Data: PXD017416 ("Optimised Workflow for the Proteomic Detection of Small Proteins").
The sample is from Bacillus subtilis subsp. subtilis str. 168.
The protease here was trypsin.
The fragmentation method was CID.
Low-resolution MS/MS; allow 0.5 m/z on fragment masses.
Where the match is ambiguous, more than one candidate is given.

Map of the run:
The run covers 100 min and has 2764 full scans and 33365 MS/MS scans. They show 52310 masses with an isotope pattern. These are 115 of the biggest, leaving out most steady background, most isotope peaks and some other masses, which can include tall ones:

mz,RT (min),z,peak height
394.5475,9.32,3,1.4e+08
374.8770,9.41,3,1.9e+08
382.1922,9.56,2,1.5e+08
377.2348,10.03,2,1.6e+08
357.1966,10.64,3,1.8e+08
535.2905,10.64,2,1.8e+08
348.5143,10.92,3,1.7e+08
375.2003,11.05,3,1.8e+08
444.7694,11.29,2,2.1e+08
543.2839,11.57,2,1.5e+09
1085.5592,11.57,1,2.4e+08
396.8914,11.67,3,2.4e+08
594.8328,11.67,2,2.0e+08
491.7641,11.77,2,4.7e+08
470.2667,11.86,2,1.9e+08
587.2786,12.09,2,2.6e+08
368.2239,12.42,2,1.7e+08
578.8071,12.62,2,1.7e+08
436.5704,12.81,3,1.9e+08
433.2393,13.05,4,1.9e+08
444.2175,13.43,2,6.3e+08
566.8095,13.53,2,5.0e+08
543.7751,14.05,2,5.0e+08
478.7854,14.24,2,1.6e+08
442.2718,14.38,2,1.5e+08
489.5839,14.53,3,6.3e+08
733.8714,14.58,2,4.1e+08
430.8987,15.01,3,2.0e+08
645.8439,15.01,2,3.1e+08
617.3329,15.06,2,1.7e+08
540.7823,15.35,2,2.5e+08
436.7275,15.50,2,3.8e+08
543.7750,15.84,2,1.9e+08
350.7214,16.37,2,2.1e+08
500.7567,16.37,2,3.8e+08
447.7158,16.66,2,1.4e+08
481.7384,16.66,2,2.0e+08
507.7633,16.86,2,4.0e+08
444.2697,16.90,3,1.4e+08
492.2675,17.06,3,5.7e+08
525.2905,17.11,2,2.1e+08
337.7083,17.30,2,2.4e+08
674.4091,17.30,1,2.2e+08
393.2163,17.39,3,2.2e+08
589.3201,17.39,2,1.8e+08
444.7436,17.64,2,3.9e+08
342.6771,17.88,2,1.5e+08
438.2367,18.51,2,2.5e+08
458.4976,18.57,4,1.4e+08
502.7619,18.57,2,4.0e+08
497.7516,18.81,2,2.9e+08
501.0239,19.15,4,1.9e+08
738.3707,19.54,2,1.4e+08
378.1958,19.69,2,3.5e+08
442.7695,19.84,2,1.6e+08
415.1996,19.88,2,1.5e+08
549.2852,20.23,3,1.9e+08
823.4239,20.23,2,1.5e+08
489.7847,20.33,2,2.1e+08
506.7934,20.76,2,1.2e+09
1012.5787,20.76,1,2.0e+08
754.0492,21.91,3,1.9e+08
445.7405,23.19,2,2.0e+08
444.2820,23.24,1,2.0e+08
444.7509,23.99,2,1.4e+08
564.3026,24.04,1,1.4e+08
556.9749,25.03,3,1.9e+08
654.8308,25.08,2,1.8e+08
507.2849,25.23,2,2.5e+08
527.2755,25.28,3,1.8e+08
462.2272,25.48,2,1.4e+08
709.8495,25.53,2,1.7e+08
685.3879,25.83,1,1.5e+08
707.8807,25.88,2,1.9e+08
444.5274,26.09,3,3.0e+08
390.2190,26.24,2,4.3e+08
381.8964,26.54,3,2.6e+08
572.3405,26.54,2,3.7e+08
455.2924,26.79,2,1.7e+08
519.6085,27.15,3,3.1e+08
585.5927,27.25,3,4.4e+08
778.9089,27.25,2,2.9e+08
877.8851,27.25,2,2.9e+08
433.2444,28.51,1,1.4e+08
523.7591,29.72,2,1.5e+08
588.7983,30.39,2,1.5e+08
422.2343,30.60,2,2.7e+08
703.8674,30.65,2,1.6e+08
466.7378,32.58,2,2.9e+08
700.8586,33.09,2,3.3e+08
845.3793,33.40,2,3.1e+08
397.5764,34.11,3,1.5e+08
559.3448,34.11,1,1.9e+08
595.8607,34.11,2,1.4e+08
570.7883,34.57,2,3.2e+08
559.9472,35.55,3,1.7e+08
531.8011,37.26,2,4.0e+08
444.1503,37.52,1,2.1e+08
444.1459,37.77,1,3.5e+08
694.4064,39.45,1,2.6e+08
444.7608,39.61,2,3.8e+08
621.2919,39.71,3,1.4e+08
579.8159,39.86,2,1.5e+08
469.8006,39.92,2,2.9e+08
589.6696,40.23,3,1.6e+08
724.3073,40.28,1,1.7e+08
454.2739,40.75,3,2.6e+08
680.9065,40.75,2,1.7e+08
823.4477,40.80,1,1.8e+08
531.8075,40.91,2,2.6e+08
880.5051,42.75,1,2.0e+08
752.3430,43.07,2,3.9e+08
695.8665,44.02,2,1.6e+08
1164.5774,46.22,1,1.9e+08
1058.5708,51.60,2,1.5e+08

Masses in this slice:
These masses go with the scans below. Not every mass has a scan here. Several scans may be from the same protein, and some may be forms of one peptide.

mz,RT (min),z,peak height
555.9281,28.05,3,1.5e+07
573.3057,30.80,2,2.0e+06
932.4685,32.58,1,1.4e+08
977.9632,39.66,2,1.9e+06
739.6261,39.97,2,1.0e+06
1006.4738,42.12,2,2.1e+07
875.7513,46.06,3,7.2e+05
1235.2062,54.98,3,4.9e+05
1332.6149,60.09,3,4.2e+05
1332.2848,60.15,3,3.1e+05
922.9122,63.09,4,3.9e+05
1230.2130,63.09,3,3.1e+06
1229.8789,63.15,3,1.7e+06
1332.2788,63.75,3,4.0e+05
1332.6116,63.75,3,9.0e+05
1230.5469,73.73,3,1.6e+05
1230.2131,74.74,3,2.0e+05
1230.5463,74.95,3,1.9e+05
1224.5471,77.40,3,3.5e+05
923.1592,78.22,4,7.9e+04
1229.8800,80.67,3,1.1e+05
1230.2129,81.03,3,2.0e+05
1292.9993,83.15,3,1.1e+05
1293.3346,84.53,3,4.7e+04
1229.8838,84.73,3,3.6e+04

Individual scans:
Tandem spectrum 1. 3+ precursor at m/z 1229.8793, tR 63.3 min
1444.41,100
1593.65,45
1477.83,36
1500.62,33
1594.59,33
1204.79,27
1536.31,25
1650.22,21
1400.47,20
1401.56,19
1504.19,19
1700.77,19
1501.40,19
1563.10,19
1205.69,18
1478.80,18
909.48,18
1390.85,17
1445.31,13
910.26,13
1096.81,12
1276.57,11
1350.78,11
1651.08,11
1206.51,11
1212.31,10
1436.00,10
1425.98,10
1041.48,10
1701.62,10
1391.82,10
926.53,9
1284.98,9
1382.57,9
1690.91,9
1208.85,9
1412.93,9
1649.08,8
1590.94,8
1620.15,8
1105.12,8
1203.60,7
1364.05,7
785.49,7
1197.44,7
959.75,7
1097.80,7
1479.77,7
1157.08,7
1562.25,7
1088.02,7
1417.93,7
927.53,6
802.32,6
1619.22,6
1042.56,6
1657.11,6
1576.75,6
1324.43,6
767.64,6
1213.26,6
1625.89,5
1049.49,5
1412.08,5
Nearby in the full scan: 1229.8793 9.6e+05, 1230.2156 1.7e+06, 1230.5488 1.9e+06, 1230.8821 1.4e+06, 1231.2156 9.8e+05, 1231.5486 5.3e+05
Suggested sequence: NSSTIDALSTM(ox)VMEGSMVKVISWYDNESGYSNR [0.45]; or NSSTIDALSTMVM(ox)EGSMVKVISWYDNESGYSNR [0.45]; or NSSTIDALSTMVMEGSM(ox)VKVISWYDNESGYSNR [0.05]
Protein: Glyceraldehyde-3-phosphate dehydrogenase 1 (gapA, P09124)
Labelled peaks (top candidate):
926.53  y8
1204.79  y10
1390.85  y11
1477.83  y12
1590.94  y13
1096.81  y19^2+
1276.57  y22^2+
1400.47  y24^2+
1500.62  y26^2+
1593.65  y28^2+
1650.22  y29^2+
1324.43  b24^2+
1657.11  b30^2+
785.49  b8-17
1350.78  b13-17
1208.85  a12
1041.48  y9 or b20-17^2+
927.53  y8 isotope
1205.69  y10 isotope
1391.82  y11 isotope
1478.80  y12 isotope

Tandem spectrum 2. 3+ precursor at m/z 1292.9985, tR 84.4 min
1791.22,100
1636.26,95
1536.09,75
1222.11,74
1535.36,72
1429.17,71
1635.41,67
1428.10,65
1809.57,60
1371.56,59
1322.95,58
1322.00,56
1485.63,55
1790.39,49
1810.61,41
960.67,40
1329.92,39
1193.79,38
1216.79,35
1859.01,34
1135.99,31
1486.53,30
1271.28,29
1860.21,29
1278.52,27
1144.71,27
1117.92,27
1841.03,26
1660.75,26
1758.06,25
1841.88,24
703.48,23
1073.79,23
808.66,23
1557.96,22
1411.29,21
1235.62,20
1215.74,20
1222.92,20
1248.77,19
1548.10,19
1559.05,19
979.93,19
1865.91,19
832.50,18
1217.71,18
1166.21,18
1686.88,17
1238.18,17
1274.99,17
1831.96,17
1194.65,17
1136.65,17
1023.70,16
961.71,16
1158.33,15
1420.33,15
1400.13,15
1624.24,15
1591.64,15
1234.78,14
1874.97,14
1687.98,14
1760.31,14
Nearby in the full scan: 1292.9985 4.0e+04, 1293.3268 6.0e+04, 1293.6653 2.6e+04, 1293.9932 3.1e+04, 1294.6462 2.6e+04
Suggested sequence: VPTPNVSLVDLVAELNQ(deam)EVTAEEVNAALKEAAEGDLK [0.55]; or VPTPNVSLVDLVAELN(deam)QEVTAEEVNAALKEAAEGDLK [0.40]
Protein: Glyceraldehyde-3-phosphate dehydrogenase 1 (gapA, P09124)
Labelled peaks (top candidate):
703.48  y7
832.50  y8
960.67  y9
1073.79  y10
1144.71  y11
1215.74  y12
1329.92  y13
1429.17  y14
1557.96  y15
1686.88  y16
1758.06  y17
1859.01  y18
979.93  y19^2+
1535.36  y29^2+
1635.41  y31^2+
1790.39  y34^2+
808.66  b8
1135.99  b11
1234.78  b12
1548.10  b15
1274.99  b24^2+
1809.57  b35^2+
1117.92  b11-18 or y32-18^3+
1222.11  y23^2+ or y35-18^3+
961.71  y9 isotope
1559.05  y15 isotope
1687.98  y16 isotope
1860.21  y18 isotope

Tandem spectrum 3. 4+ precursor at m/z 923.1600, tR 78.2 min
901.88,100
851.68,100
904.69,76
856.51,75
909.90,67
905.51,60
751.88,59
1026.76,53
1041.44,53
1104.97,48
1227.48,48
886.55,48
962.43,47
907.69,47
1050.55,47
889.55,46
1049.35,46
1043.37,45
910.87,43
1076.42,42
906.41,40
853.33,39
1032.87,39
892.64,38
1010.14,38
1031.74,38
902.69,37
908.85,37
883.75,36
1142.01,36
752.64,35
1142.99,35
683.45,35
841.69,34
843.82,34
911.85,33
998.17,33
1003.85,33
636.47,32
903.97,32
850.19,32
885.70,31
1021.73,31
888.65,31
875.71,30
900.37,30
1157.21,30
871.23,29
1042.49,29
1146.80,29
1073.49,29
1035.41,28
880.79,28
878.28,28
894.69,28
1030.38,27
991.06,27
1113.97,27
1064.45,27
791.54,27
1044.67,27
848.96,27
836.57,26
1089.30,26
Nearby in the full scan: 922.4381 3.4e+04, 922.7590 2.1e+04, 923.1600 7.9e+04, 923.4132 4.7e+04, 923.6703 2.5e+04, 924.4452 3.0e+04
Suggested sequence: NSSTIDALSTMVMEGSM(ox)VKVISWYDN(deam)ESGYSNR via the M+1 peak [0.25]; or NSSTIDALSTMVMEGSM(ox)VKVISWYDNESGYSN(deam)R via the M+1 peak [0.05]
Protein: Glyceraldehyde-3-phosphate dehydrogenase 1 (gapA, P09124), if the peptide is right
Labelled peaks (top candidate):
683.45  y6
1032.87  y17^2+
1076.42  y18^2+
1104.97  y19^2+
889.55  b9
886.55  b17^2+
991.06  b19-18^2+

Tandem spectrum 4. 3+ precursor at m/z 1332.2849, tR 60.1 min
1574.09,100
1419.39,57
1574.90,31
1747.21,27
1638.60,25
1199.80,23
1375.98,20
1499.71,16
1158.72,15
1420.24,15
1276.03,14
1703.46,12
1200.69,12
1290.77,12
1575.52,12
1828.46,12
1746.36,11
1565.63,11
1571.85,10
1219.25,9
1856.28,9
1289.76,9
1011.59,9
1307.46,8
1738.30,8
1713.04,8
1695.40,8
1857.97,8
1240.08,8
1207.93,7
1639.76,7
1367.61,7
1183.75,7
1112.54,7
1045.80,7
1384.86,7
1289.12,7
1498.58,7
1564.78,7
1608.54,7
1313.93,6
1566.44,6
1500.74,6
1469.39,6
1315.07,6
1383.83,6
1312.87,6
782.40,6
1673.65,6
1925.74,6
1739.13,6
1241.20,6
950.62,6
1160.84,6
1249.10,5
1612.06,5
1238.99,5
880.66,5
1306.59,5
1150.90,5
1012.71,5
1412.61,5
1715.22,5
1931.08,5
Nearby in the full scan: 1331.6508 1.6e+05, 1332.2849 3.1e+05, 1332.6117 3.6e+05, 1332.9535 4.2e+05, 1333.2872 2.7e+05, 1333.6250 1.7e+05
Suggested sequence: GILGYSEEPLVSGDYN(deam)GNKNSSTIDALSTMVMEGSMVK [0.50]; or GILGYSEEPLVSGDYNGNKN(deam)SSTIDALSTMVMEGSMVK [0.20]; or GILGYSEEPLVSGDYNGN(deam)KNSSTIDALSTMVMEGSMVK [0.15]
Protein: Glyceraldehyde-3-phosphate dehydrogenase 1 (gapA, P09124)
Labelled peaks (top candidate):
880.66  y8
1011.59  y9
1112.54  y10
1312.87  y12
1383.83  y13
1612.06  y15
1713.04  y16
1150.90  y22^2+
1289.76  y24^2+
1375.98  y26^2+
1419.39  y27^2+
1574.09  y30^2+
1638.60  y31^2+
1746.36  y33^2+
1219.25  y34^3+
1856.28  y35^2+
1276.03  y36^3+
1158.72  b11
1249.10  b24^2+
1306.59  b25^2+
1673.65  b32^2+
1183.75  b23-18^2+
1199.80  y11 or y23-17^2+
1012.71  y9 isotope

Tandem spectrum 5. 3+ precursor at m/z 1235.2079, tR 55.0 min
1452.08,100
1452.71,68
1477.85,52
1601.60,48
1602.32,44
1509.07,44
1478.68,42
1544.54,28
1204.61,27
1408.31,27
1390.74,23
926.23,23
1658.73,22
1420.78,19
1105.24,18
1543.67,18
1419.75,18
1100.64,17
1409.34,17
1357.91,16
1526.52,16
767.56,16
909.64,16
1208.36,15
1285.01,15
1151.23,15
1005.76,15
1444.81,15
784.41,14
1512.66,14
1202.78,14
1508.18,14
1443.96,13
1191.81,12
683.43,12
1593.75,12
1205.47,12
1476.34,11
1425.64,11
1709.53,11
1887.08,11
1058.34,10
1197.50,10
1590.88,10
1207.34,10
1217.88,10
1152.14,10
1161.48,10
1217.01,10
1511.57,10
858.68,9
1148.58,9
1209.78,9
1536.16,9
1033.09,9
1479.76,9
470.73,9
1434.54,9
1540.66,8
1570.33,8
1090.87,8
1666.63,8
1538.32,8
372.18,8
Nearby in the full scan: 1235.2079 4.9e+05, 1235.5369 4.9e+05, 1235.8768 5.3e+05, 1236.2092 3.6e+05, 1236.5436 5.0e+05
Suggested sequence: NSSTIDALSTM(ox)VM(ox)EGSMVKVISWYDNESGYSNR [0.60]; or NSSTIDALSTMVM(ox)EGSM(ox)VKVISWYDNESGYSNR [0.15]; or NSSTIDALSTM(ox)VMEGSM(ox)VKVISWYDNESGYSNR [0.15]
Protein: Glyceraldehyde-3-phosphate dehydrogenase 1 (gapA, P09124)
Labelled peaks (top candidate):
683.43  y6
1204.61  y10
1390.74  y11
1477.85  y12
1590.88  y13
1161.48  y20^2+
1357.91  y23^2+
1408.31  y24^2+
1452.08  y25^2+
1508.18  y26^2+
1543.67  y27^2+
1601.60  y28^2+
1197.50  y32^3+
1512.66  b14
1887.08  b18
1511.57  b27^2+
372.18  b4-18
784.41  b8-18
1105.24  b21-18^2+
909.64  y15^2+ or y8-17
1205.47  y10 isotope
1478.68  y12 isotope

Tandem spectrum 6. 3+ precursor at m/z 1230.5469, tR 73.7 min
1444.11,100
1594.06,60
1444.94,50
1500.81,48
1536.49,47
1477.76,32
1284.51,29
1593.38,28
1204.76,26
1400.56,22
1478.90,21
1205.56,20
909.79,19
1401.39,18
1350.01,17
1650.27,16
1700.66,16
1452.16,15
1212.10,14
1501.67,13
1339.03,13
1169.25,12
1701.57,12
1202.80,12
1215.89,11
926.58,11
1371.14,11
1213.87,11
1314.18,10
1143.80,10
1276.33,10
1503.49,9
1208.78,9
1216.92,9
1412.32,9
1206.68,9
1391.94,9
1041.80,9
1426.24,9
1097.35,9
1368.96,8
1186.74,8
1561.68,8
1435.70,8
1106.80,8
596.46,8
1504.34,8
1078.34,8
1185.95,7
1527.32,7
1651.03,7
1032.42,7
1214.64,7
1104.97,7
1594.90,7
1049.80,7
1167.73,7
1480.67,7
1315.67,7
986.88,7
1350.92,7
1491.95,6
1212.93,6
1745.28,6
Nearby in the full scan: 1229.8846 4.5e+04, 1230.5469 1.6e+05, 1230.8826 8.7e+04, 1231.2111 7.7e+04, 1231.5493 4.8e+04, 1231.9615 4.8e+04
Suggested sequence: N(deam)SSTIDALSTMVMEGSM(ox)VKVISWYDN(deam)ESGYSNR [0.45]; or NSSTIDALSTMVM(ox)EGSMVKVISWYDN(deam)ESGYSNR via the M+1 peak [0.25]; or N(deam)SSTIDALSTMVM(ox)EGSMVKVISWYDN(deam)ESGYSNR [0.20]
Protein: Glyceraldehyde-3-phosphate dehydrogenase 1 (gapA, P09124)
Labelled peaks (top candidate):
596.46  y5
1104.97  y19^2+
1284.51  y22^2+
1350.01  y23^2+
1400.56  y24^2+
1444.11  y25^2+
1500.81  y26^2+
1536.49  y27^2+
1594.06  y28^2+
1650.27  y29^2+
1700.66  y30^2+
1049.80  b20^2+
1106.80  b21^2+
1527.32  y27-18^2+
1315.67  b24-18^2+

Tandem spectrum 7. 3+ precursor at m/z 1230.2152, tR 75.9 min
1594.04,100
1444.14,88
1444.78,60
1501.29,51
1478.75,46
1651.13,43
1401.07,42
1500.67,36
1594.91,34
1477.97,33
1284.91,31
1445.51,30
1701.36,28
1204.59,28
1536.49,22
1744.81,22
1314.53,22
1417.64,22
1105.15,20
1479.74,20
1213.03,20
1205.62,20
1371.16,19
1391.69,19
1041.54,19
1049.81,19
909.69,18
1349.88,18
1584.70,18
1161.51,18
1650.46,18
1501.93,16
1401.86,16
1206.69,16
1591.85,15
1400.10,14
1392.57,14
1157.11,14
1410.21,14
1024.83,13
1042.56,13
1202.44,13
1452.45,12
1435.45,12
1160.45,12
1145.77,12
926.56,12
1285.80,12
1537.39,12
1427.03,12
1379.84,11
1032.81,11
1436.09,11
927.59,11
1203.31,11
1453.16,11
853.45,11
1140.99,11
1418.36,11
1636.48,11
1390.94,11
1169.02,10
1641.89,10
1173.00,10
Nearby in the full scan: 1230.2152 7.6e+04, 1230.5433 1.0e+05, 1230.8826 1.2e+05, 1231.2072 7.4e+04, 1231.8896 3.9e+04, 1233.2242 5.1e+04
Suggested sequence: NSSTIDALSTMVM(ox)EGSMVKVISWYDN(deam)ESGYSNR [0.35]; or NSSTIDALSTMVM(ox)EGSMVKVISWYDNESGYSN(deam)R [0.30]; or NSSTIDALSTMVMEGSM(ox)VKVISWYDN(deam)ESGYSNR [0.20]; or NSSTIDALSTM(ox)VMEGSMVKVISWYDN(deam)ESGYSNR [0.10]
Protein: Glyceraldehyde-3-phosphate dehydrogenase 1 (gapA, P09124)
Labelled peaks (top candidate):
1391.69  y11
1478.75  y12
1591.85  y13
1161.51  y20^2+
1284.91  y22^2+
1401.07  y24^2+
1444.14  y25^2+
1500.67  y26^2+
1536.49  y27^2+
1594.04  y28^2+
1650.46  y29^2+
1049.81  b20^2+
1392.57  y11 isotope
1479.74  y12 isotope

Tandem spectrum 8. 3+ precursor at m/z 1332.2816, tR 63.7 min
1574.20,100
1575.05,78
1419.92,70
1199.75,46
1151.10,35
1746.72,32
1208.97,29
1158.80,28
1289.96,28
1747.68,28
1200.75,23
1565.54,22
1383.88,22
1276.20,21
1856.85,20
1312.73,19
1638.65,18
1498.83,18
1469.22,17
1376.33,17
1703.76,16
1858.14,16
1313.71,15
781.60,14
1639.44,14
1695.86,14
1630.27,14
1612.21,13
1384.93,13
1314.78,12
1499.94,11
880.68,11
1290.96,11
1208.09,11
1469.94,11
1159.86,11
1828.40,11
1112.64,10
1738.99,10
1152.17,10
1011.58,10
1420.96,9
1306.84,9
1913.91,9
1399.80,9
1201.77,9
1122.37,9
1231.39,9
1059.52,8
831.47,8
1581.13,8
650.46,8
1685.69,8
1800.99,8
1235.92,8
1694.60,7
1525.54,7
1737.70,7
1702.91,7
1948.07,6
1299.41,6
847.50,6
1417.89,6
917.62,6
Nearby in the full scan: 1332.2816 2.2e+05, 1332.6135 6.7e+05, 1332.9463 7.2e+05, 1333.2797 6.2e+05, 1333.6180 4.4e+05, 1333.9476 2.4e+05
Suggested sequence: GILGYSEEPLVSGDYNGNKN(deam)SSTIDALSTMVMEGSMVK [0.40]; or GILGYSEEPLVSGDYNGN(deam)KNSSTIDALSTMVMEGSMVK [0.35]; or GILGYSEEPLVSGDYN(deam)GNKNSSTIDALSTMVMEGSMVK [0.20]
Protein: Glyceraldehyde-3-phosphate dehydrogenase 1 (gapA, P09124)
Labelled peaks (top candidate):
650.46  y6
781.60  y7
880.68  y8
1011.58  y9
1112.64  y10
1199.75  y11
1312.73  y12
1383.88  y13
1498.83  y14
1151.10  y22^2+
1208.09  y23^2+
1289.96  y24^2+
917.62  y26^3+
1525.54  y29^2+
1574.20  y30^2+
1638.65  y31^2+
1702.91  y32^2+
1746.72  y33^2+
1158.80  b11
1417.89  b14
1306.84  b25^2+
831.47  b8-18
1399.80  b14-18
1800.99  b35-18^2+
1159.86  b11 isotope
1200.75  y11 isotope
1313.71  y12 isotope
1384.93  y13 isotope
1499.94  y14 isotope

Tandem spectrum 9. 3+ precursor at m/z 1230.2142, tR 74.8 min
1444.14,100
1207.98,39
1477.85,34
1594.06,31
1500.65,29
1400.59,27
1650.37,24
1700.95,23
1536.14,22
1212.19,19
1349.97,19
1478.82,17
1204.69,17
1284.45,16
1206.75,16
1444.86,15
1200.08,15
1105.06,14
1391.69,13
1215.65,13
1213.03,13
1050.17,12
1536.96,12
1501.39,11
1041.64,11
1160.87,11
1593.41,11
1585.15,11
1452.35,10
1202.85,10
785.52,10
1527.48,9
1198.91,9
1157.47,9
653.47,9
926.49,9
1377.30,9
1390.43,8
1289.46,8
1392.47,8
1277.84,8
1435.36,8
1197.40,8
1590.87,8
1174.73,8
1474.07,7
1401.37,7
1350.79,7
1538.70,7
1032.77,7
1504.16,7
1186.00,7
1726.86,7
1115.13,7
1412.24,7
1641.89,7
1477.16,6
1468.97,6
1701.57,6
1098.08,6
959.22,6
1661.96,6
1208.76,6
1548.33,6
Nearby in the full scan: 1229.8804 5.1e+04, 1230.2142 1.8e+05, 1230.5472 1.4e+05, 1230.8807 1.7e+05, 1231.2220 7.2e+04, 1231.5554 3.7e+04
Suggested sequence: no confident match

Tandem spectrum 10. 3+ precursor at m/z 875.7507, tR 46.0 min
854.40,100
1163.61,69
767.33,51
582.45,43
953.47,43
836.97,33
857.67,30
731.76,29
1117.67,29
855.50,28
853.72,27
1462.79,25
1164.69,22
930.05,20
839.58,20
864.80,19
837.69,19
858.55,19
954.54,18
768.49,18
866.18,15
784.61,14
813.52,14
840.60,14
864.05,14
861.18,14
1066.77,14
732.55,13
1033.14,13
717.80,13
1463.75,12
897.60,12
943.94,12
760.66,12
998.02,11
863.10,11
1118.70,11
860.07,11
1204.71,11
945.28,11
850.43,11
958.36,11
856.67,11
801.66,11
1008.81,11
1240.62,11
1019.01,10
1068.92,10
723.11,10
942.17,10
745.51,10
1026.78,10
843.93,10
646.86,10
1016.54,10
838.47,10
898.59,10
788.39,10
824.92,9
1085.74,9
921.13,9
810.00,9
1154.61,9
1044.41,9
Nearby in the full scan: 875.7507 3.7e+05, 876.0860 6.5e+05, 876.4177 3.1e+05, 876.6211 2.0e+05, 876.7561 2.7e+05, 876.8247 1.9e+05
Suggested sequence: AEGDLKGILGYSEEPLVSGDYNGNK [0.99]
Protein: Glyceraldehyde-3-phosphate dehydrogenase 1 (gapA, P09124)
Labelled peaks:
767.33  y7
854.40  y8
953.47  y9
1163.61  y11
582.45  y11^2+
646.86  y12^2+
897.60  b9
1117.67  b11
1462.79  b14
930.05  b18^2+
1154.61  b22^2+
768.49  y7 isotope
855.50  y8 isotope
1118.70  b11 isotope
1164.69  y11 isotope
1463.75  b14 isotope

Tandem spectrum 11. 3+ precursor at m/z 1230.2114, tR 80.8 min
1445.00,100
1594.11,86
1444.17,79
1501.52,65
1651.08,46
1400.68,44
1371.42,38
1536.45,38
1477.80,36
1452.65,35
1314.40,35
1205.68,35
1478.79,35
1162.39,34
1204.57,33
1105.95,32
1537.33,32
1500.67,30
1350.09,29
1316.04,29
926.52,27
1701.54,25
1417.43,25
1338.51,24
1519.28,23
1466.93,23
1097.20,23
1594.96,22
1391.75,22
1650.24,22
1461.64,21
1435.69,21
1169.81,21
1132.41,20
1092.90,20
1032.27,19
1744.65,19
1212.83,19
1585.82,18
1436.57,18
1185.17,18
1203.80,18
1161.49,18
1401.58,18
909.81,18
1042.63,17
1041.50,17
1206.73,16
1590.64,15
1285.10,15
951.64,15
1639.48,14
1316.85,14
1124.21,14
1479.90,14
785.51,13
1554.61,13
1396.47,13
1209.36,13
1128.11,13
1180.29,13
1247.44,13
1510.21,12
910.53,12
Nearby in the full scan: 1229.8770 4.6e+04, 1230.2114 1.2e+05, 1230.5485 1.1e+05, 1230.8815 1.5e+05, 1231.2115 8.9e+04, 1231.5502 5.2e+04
Suggested sequence: NSSTIDALSTM(ox)VMEGSMVKVISWYDNESGYSN(deam)R [0.45]; or NSSTIDALSTMVM(ox)EGSMVKVISWYDNESGYSN(deam)R [0.35]
Protein: Glyceraldehyde-3-phosphate dehydrogenase 1 (gapA, P09124), if the peptide is right
Labelled peaks (top candidate):
1042.63  y9
1205.68  y10
1161.49  y20^2+
1350.09  y23^2+
1400.68  y24^2+
1444.17  y25^2+
1500.67  y26^2+
1536.45  y27^2+
1594.11  y28^2+
1650.24  y29^2+
1744.65  y31^2+
1105.95  b21^2+
1461.64  y12-17
1097.20  y19^2+ or b21-18^2+
1391.75  y11 or y24-18^2+
1206.73  y10 isotope

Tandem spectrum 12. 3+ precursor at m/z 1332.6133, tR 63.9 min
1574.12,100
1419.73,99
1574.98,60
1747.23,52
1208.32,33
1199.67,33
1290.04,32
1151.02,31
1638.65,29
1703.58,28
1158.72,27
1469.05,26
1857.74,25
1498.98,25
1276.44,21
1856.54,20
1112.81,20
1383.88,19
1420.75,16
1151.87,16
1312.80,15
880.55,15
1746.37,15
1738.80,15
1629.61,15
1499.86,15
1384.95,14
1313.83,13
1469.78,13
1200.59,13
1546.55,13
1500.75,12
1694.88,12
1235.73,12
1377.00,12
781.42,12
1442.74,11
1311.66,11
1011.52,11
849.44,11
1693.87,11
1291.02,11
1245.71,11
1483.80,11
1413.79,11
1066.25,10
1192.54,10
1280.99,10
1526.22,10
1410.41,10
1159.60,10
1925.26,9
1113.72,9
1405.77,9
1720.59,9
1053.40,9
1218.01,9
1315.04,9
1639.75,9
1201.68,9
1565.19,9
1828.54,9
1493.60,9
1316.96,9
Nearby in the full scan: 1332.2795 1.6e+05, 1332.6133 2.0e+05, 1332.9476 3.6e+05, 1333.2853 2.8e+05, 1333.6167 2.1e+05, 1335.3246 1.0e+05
Suggested sequence: GILGYSEEPLVSGDYN(deam)GNKN(deam)SSTIDALSTMVMEGSMVK [0.45]; or GILGYSEEPLVSGDYN(deam)GN(deam)KNSSTIDALSTMVMEGSMVK [0.35]
Protein: Glyceraldehyde-3-phosphate dehydrogenase 1 (gapA, P09124), if the peptide is right
Labelled peaks (top candidate):
781.42  y7
880.55  y8
1011.52  y9
1112.81  y10
1199.67  y11
1312.80  y12
1383.88  y13
1498.98  y14
1151.02  y22^2+
1290.04  y24^2+
1419.73  y27^2+
1574.12  y30^2+
1703.58  y32^2+
1747.23  y33^2+
1828.54  y34^2+
849.44  b8
1158.72  b11
1245.71  b12
1442.74  b28^2+
1493.60  b29^2+
1113.72  y10 isotope
1159.60  b11 isotope
1200.59  y11 isotope
1313.83  y12 isotope
1384.95  y13 isotope
1499.86  y14 isotope

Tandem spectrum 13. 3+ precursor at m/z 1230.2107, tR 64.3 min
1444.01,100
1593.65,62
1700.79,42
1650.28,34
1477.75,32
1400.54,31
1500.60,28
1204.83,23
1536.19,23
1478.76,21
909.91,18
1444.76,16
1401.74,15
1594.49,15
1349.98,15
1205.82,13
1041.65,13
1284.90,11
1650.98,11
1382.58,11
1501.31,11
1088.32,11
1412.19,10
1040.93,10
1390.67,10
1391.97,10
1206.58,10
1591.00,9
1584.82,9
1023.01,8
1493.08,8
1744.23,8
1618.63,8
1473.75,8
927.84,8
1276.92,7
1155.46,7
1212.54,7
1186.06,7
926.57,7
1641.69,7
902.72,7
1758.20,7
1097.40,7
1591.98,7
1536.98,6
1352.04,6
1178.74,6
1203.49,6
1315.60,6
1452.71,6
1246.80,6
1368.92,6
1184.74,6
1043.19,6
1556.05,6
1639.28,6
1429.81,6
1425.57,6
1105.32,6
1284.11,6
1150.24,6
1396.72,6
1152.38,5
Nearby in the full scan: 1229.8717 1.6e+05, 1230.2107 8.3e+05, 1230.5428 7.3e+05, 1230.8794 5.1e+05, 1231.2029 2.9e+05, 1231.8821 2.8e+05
Suggested sequence: no reliable match

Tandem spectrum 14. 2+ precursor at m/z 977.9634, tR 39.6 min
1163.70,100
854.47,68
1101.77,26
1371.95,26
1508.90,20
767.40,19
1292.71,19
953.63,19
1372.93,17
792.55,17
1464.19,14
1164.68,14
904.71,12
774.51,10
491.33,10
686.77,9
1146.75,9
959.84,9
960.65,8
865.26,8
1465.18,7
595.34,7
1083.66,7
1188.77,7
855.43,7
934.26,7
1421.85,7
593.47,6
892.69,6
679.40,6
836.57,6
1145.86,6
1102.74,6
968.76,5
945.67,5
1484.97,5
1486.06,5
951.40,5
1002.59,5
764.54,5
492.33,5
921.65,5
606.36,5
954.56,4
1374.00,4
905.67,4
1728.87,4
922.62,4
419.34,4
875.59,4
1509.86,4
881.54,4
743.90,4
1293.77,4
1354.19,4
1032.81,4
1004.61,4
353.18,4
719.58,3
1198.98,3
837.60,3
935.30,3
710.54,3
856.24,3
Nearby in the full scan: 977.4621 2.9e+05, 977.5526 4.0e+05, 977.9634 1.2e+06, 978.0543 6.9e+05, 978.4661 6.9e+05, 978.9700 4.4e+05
Relative to scan 10, this peptide measures about 670.32 Da lighter. Recurring here: that scan's y7, y8, y9 and y11. Moved by the same mass: scan 10's b14 to 792.55 (b7 here).
Suggested sequence: ILGYSEEPLVSGDYNGNK [0.99]
Protein: Glyceraldehyde-3-phosphate dehydrogenase 1 (gapA, P09124)
Labelled peaks:
595.34  y5
710.54  y6
767.40  y7
854.47  y8
953.63  y9
1163.70  y11
1292.71  y12
1421.85  y13
1508.90  y14
1728.87  y16
865.26  y16^2+
921.65  y17^2+
792.55  b7
1002.59  b9
1101.77  b10
1188.77  b11
1146.75  y11-17
774.51  b7-18
1083.66  b10-18
419.34  a4
764.54  a7
855.43  y8 isotope
954.56  y9 isotope
1102.74  b10 isotope
1164.68  y11 isotope
1293.77  y12 isotope
1509.86  y14 isotope

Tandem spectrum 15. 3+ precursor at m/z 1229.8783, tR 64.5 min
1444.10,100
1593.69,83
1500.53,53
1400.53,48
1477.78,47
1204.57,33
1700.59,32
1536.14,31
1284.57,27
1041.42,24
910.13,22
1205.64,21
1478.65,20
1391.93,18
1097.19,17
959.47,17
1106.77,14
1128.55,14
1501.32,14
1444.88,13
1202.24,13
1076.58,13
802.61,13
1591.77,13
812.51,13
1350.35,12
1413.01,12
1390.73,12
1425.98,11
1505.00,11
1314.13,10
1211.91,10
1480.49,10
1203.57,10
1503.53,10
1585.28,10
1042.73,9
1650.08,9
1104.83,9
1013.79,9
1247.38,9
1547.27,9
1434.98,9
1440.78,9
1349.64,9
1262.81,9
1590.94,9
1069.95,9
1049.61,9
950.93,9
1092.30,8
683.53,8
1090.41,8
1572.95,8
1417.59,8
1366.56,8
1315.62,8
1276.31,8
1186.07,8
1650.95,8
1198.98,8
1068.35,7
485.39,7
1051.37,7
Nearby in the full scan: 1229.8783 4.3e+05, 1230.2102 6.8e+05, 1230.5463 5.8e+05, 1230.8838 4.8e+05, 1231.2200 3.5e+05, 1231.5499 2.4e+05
Suggested sequence: NSSTIDALSTMVMEGSM(ox)VKVISWYDNESGYSNR [0.55]; or NSSTIDALSTMVM(ox)EGSMVKVISWYDNESGYSNR [0.35]; or NSSTIDALSTM(ox)VMEGSMVKVISWYDNESGYSNR [0.10]
Protein: Glyceraldehyde-3-phosphate dehydrogenase 1 (gapA, P09124)
Labelled peaks (top candidate):
683.53  y6
812.51  y7
1041.42  y9
1204.57  y10
1390.73  y11
1477.78  y12
1590.94  y13
1104.83  y19^2+
1284.57  y22^2+
1349.64  y23^2+
1400.53  y24^2+
1444.10  y25^2+
1500.53  y26^2+
1536.14  y27^2+
1593.69  y28^2+
1650.08  y29^2+
802.61  b8
1049.61  b20^2+
1503.53  b27^2+
1434.98  y25-18^2+
1186.07  y32-18^3+
485.39  b5-18
1097.19  b21-18^2+
1700.59  y30^2+ or b31^2+
1205.64  y10 isotope
1478.65  y12 isotope

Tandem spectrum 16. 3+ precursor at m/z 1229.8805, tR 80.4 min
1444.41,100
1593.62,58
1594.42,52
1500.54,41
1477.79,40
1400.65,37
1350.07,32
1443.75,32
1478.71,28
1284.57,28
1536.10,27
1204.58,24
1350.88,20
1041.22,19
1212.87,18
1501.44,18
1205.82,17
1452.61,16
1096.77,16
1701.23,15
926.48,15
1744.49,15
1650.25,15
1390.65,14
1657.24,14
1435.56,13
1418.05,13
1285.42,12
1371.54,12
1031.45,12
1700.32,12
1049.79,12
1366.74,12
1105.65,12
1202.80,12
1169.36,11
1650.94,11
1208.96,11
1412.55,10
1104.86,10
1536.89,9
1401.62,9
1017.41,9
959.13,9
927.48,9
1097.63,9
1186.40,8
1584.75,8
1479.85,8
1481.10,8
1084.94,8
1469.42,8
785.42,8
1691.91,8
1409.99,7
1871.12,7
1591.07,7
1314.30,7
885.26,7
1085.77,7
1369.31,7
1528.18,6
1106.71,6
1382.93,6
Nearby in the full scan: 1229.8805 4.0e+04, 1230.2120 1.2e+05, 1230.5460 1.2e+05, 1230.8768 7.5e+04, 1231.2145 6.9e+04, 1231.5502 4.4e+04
Suggested sequence: NSSTIDALSTMVM(ox)EGSMVKVISWYDNESGYSNR [0.50]; or NSSTIDALSTM(ox)VMEGSMVKVISWYDNESGYSNR [0.25]; or NSSTIDALSTMVMEGSM(ox)VKVISWYDNESGYSNR [0.20]
Protein: Glyceraldehyde-3-phosphate dehydrogenase 1 (gapA, P09124)
Labelled peaks (top candidate):
926.48  y8
1204.58  y10
1390.65  y11
1477.79  y12
959.13  y16^2+
1096.77  y19^2+
1284.57  y22^2+
1350.07  y23^2+
1443.75  y25^2+
1500.54  y26^2+
1536.10  y27^2+
1593.62  y28^2+
1650.25  y29^2+
1049.79  b20^2+
1657.24  b30^2+
785.42  b8-17
1700.32  y30^2+ or b31^2+
927.48  y8 isotope

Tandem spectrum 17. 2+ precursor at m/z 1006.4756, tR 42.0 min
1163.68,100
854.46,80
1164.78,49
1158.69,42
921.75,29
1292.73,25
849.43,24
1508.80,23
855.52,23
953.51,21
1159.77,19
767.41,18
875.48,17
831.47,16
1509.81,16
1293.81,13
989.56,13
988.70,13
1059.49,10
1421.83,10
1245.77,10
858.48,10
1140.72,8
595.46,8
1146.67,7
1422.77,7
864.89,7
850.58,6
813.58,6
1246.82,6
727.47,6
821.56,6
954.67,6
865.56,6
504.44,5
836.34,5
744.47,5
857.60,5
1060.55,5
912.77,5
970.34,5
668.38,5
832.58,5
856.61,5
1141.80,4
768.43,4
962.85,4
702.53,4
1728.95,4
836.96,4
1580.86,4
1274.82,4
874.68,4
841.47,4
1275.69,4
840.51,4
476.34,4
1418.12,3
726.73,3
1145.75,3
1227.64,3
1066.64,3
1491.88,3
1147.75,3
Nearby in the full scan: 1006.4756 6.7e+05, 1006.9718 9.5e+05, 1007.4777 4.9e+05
Relative to scan 14, this peptide measures about 57.02 Da heavier. The peaks in common include scan 14's y9, y11, y12, y13, y14, y16, y16^2+ and y17^2+. Moved by the same mass: that scan's b7 to 849.43 (b8 here), b9 to 1059.49 (b10 here), b10 to 1158.69 (b11 here), b11 to 1245.77 (b12 here).
Suggested sequence: GILGYSEEPLVSGDYNGNK [0.99]
Protein: Glyceraldehyde-3-phosphate dehydrogenase 1 (gapA, P09124)
Labelled peaks:
595.46  y5
767.41  y7
854.46  y8
953.51  y9
1066.64  y10
1163.68  y11
1292.73  y12
1421.83  y13
1508.80  y14
1728.95  y16
864.89  y16^2+
921.75  y17^2+
504.44  b5
849.43  b8
1059.49  b10
1158.69  b11
1245.77  b12
1580.86  b15
1145.75  y11-18
1146.67  y11-17
831.47  b8-18
1140.72  b11-18
1227.64  b12-18
476.34  a5
821.56  a8
768.43  y7 isotope
832.58  b8-18 isotope
850.58  b8 isotope
855.52  y8 isotope
954.67  y9 isotope
1060.55  b10 isotope
1141.80  b11-18 isotope
1147.75  y11-17 isotope
1159.77  b11 isotope
1164.78  y11 isotope
1246.82  b12 isotope
1293.81  y12 isotope
1422.77  y13 isotope
1509.81  y14 isotope

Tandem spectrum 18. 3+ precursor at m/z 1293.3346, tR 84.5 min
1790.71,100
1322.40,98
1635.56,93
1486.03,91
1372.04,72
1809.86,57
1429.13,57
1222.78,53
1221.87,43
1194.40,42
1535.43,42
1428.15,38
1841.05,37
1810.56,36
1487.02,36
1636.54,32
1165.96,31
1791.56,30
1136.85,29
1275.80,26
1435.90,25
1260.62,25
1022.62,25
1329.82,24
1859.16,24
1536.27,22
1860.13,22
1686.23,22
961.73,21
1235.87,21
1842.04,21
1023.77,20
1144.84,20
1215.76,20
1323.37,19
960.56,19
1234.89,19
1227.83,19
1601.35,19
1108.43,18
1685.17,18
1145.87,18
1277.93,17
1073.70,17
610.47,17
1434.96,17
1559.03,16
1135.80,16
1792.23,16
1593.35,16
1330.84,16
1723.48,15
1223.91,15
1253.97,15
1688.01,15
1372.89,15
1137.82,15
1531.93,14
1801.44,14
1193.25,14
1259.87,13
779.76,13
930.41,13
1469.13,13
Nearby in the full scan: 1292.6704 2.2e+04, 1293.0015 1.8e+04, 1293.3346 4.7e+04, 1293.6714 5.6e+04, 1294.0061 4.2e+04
Suggested sequence: VPTPNVSLVDLVAELNQEVTAEEVN(deam)AALKEAAEGDLK via the M+1 peak [0.65]; or VPTPNVSLVDLVAELN(deam)QEVTAEEVN(deam)AALKEAAEGDLK [0.10]
Protein: Glyceraldehyde-3-phosphate dehydrogenase 1 (gapA, P09124), if the peptide is right
Labelled peaks (top candidate):
960.56  y9
1073.70  y10
1144.84  y11
1559.03  y15
1688.01  y16
930.41  y18^2+
1108.43  y21^2+
1165.96  y22^2+
1322.40  y25^2+
1372.04  y26^2+
1428.15  y27^2+
1486.03  y28^2+
1535.43  y29^2+
1635.56  y31^2+
1685.17  y32^2+
1790.71  y34^2+
1194.40  y34^3+
1841.05  y35^2+
1227.83  y35^3+
1022.62  b10
1135.80  b11
1234.89  b12
1434.96  b14
1723.48  b33^2+
1809.86  b35^2+
1215.76  y12 or b23-18^2+
1221.87  y23^2+ or y35-18^3+
1023.77  b10 isotope
1145.87  y11 isotope

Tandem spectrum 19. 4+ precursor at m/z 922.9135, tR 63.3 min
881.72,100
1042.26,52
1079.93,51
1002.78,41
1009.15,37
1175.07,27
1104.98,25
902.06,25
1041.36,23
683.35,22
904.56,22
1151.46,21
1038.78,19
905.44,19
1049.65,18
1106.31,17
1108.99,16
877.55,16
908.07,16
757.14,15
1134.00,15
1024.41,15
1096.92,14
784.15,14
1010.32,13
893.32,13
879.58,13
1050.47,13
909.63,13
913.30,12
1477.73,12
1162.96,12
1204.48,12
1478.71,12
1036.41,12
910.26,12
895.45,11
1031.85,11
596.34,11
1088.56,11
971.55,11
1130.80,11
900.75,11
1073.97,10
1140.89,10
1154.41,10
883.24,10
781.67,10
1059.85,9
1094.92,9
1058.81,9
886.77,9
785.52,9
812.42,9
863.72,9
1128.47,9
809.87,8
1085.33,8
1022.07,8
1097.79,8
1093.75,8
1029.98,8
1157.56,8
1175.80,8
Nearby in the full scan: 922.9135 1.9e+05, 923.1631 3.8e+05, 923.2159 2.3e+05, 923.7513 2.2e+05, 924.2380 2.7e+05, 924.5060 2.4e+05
Suggested sequence: NSSTIDALSTM(ox)VMEGSMVKVISWYDNESGYSNR via the M+1 peak [0.35]; or N(deam)SSTIDALSTMVM(ox)EGSMVKVISWYDNESGYSNR [0.20]; or N(deam)SSTIDALSTM(ox)VMEGSMVKVISWYDNESGYSNR [0.15]
Protein: Glyceraldehyde-3-phosphate dehydrogenase 1 (gapA, P09124), if the peptide is right
Labelled peaks (top candidate):
596.34  y5
683.35  y6
812.42  y7
1041.36  y9
1204.48  y10
1477.73  y12
1049.65  b20^2+
1106.31  b21^2+
1478.71  y12 isotope

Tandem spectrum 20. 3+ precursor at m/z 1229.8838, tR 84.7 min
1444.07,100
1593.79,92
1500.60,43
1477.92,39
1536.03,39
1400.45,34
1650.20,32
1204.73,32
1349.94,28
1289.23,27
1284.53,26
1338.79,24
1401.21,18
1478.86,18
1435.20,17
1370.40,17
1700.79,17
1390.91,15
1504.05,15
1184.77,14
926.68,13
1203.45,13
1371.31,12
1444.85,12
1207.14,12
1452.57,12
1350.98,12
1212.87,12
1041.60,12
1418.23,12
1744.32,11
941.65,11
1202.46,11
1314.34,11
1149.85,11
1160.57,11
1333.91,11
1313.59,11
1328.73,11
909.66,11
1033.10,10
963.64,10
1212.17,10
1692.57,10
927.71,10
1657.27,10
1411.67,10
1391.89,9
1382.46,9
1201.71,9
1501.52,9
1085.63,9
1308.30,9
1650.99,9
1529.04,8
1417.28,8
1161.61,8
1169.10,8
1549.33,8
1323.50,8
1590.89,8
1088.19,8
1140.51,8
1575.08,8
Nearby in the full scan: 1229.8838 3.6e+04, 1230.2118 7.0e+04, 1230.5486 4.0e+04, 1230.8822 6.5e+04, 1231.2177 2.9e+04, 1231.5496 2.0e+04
Suggested sequence: NSSTIDALSTMVMEGSM(ox)VKVISWYDNESGYSNR [0.65]; or NSSTIDALSTMVM(ox)EGSMVKVISWYDNESGYSNR [0.30]; or NSSTIDALSTM(ox)VMEGSMVKVISWYDNESGYSNR [0.05]
Protein: Glyceraldehyde-3-phosphate dehydrogenase 1 (gapA, P09124)
Labelled peaks (top candidate):
926.68  y8
1041.60  y9
1204.73  y10
1390.91  y11
1477.92  y12
1590.89  y13
1169.10  y20^2+
1284.53  y22^2+
1349.94  y23^2+
1400.45  y24^2+
1444.07  y25^2+
1500.60  y26^2+
1536.03  y27^2+
1650.20  y29^2+
1149.85  b22^2+
1333.91  b13-18
909.66  y8-17 or y15^2+
1391.89  y11 isotope
1478.86  y12 isotope

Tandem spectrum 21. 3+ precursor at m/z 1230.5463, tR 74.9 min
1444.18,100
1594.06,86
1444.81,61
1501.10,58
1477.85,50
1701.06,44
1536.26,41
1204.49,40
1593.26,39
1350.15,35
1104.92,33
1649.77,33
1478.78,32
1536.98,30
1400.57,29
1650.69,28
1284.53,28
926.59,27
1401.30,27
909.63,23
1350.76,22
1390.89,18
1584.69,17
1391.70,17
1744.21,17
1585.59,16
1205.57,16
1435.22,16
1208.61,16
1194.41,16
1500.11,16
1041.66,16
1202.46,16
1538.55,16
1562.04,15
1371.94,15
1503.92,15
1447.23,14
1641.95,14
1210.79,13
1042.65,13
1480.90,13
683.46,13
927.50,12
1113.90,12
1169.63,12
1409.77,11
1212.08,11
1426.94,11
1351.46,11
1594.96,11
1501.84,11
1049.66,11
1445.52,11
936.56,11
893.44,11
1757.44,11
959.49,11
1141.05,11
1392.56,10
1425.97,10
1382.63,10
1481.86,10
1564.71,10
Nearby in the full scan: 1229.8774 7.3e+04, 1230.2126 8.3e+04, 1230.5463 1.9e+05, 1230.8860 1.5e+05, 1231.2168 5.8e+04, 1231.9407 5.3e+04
Suggested sequence: NSSTIDALSTMVMEGSM(ox)VKVISWYDN(deam)ESGYSNR via the M+1 peak [0.75]; or N(deam)SSTIDALSTMVMEGSM(ox)VKVISWYDN(deam)ESGYSNR [0.10]
Protein: Glyceraldehyde-3-phosphate dehydrogenase 1 (gapA, P09124)
Labelled peaks (top candidate):
683.46  y6
959.49  y16^2+
1104.92  y19^2+
1169.63  y20^2+
1284.53  y22^2+
1350.15  y23^2+
1400.57  y24^2+
1444.18  y25^2+
1501.10  y26^2+
1536.26  y27^2+
1594.06  y28^2+
1744.21  y31^2+
1351.46  b13
1049.66  b20^2+
1503.92  b27^2+
1701.06  y30^2+ or b31^2+

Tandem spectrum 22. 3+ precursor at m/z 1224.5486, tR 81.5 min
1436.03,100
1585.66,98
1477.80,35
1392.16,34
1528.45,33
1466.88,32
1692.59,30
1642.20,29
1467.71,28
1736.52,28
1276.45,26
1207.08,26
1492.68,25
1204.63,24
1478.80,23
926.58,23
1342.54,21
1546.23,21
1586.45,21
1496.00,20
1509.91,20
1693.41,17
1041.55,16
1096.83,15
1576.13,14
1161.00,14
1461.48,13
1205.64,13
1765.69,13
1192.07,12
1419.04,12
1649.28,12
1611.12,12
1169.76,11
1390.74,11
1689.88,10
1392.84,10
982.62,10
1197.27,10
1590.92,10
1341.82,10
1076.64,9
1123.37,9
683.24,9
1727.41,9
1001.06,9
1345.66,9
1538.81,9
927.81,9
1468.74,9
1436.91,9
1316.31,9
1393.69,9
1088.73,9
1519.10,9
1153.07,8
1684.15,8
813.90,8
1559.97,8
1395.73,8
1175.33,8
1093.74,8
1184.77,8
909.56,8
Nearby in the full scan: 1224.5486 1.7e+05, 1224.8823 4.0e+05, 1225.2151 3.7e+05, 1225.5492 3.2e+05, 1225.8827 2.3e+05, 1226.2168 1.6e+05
Suggested sequence: NSSTIDALSTMVMEGSMVKVISWYDNESGYSNR [0.99]
Protein: Glyceraldehyde-3-phosphate dehydrogenase 1 (gapA, P09124)
Labelled peaks:
683.24  y6
926.58  y8
1041.55  y9
1204.63  y10
1390.74  y11
1477.80  y12
1590.92  y13
1689.88  y14
1096.83  y19^2+
1276.45  y22^2+
1341.82  y23^2+
1392.16  y24^2+
1436.03  y25^2+
1492.68  y26^2+
1585.66  y28^2+
1642.20  y29^2+
1316.31  b24^2+
1538.81  b28^2+
1093.74  a11
1692.59  y30^2+ or b31^2+
1205.64  y10 isotope
1478.80  y12 isotope

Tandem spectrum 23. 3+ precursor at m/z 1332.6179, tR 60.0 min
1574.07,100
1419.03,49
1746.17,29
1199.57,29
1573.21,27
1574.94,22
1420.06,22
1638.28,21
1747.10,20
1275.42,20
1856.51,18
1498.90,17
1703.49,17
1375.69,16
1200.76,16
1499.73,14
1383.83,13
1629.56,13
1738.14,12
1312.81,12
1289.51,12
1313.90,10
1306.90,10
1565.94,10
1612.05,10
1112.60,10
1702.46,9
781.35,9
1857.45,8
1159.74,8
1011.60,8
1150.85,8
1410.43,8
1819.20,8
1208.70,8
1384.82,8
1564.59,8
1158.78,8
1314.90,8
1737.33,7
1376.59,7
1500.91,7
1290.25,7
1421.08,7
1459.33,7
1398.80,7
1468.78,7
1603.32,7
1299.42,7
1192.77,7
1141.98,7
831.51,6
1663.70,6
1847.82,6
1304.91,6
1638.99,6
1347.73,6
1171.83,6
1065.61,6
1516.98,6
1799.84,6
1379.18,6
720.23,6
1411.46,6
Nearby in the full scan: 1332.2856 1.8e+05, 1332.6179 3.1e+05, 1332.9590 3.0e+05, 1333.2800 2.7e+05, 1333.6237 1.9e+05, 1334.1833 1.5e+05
Suggested sequence: GILGYSEEPLVSGDYN(deam)GNKNSSTIDALSTMVMEGSMVK via the M+1 peak [0.45]; or GILGYSEEPLVSGDYNGNKN(deam)SSTIDALSTMVMEGSMVK via the M+1 peak [0.40]
Protein: Glyceraldehyde-3-phosphate dehydrogenase 1 (gapA, P09124)
Labelled peaks (top candidate):
1011.60  y9
1112.60  y10
1312.81  y12
1383.83  y13
1498.90  y14
1612.05  y15
1150.85  y22^2+
1375.69  y26^2+
1419.03  y27^2+
1468.78  y28^2+
1574.07  y30^2+
1638.28  y31^2+
1856.51  y35^2+
1158.78  b11
1192.77  b23^2+
1306.90  b25^2+
1398.80  b27^2+
1738.14  b33^2+
1410.43  y27-18^2+
1629.56  y31-18^2+
1819.20  y34-18^2+
831.51  b8-18
1313.90  y12 isotope
1384.82  y13 isotope
1499.73  y14 isotope

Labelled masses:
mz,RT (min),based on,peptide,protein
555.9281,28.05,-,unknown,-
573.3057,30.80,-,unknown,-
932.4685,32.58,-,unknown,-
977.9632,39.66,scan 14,ILGYSEEPLVSGDYNGNK,gapA
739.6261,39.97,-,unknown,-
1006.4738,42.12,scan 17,GILGYSEEPLVSGDYNGNK,gapA
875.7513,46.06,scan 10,AEGDLKGILGYSEEPLVSGDYNGNK,gapA
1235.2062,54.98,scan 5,NSSTIDALSTM(ox)VM(ox)EGSMVKVISWYDNESGYSNR (site uncertain),gapA
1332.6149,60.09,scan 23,GILGYSEEPLVSGDYN(deam)GNKNSSTIDALSTMVMEGSMVK via the M+1 peak (uncertain),gapA
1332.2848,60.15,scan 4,GILGYSEEPLVSGDYN(deam)GNKNSSTIDALSTMVMEGSMVK (site uncertain),gapA
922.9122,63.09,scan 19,NSSTIDALSTM(ox)VMEGSMVKVISWYDNESGYSNR via the M+1 peak (only a guess),"gapA, if the peptide is right"
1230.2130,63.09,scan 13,unknown,-
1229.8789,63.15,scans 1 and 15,NSSTIDALSTMVMEGSM(ox)VKVISWYDNESGYSNR (site uncertain),gapA
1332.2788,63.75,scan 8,GILGYSEEPLVSGDYNGNKN(deam)SSTIDALSTMVMEGSMVK (site uncertain),gapA
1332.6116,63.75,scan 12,GILGYSEEPLVSGDYN(deam)GNKN(deam)SSTIDALSTMVMEGSMVK (only a guess),"gapA, if the peptide is right"
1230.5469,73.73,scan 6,N(deam)SSTIDALSTMVMEGSM(ox)VKVISWYDN(deam)ESGYSNR (modification uncertain),gapA
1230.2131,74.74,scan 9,unknown,-
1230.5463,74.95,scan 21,NSSTIDALSTMVMEGSM(ox)VKVISWYDN(deam)ESGYSNR via the M+1 peak (uncertain),gapA
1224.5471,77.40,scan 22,NSSTIDALSTMVMEGSMVKVISWYDNESGYSNR,gapA
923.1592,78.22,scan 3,NSSTIDALSTMVMEGSM(ox)VKVISWYDN(deam)ESGYSNR via the M+1 peak (only a guess),"gapA, if the peptide is right"
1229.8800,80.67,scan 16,NSSTIDALSTMVM(ox)EGSMVKVISWYDNESGYSNR (site uncertain),gapA
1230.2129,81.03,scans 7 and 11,NSSTIDALSTM(ox)VMEGSMVKVISWYDNESGYSN(deam)R (only a guess),"gapA, if the peptide is right"
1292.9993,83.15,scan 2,VPTPNVSLVDLVAELNQ(deam)EVTAEEVNAALKEAAEGDLK (site uncertain),gapA
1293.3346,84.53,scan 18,VPTPNVSLVDLVAELNQEVTAEEVN(deam)AALKEAAEGDLK via the M+1 peak (uncertain),"gapA, if the peptide is right"
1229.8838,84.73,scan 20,NSSTIDALSTMVMEGSM(ox)VKVISWYDNESGYSNR (site uncertain),gapA

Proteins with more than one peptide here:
- Scans 1, 2, 4, 5, 6, 7, 8, 10, 14, 15, 16, 17, 20, 21, 22 and 23: 6 peptides of Glyceraldehyde-3-phosphate dehydrogenase 1 (gapA, P09124). These scans cover residues 234-322 of its 335 residues. Scans 3, 11, 12, 18 and 19 may belong here too.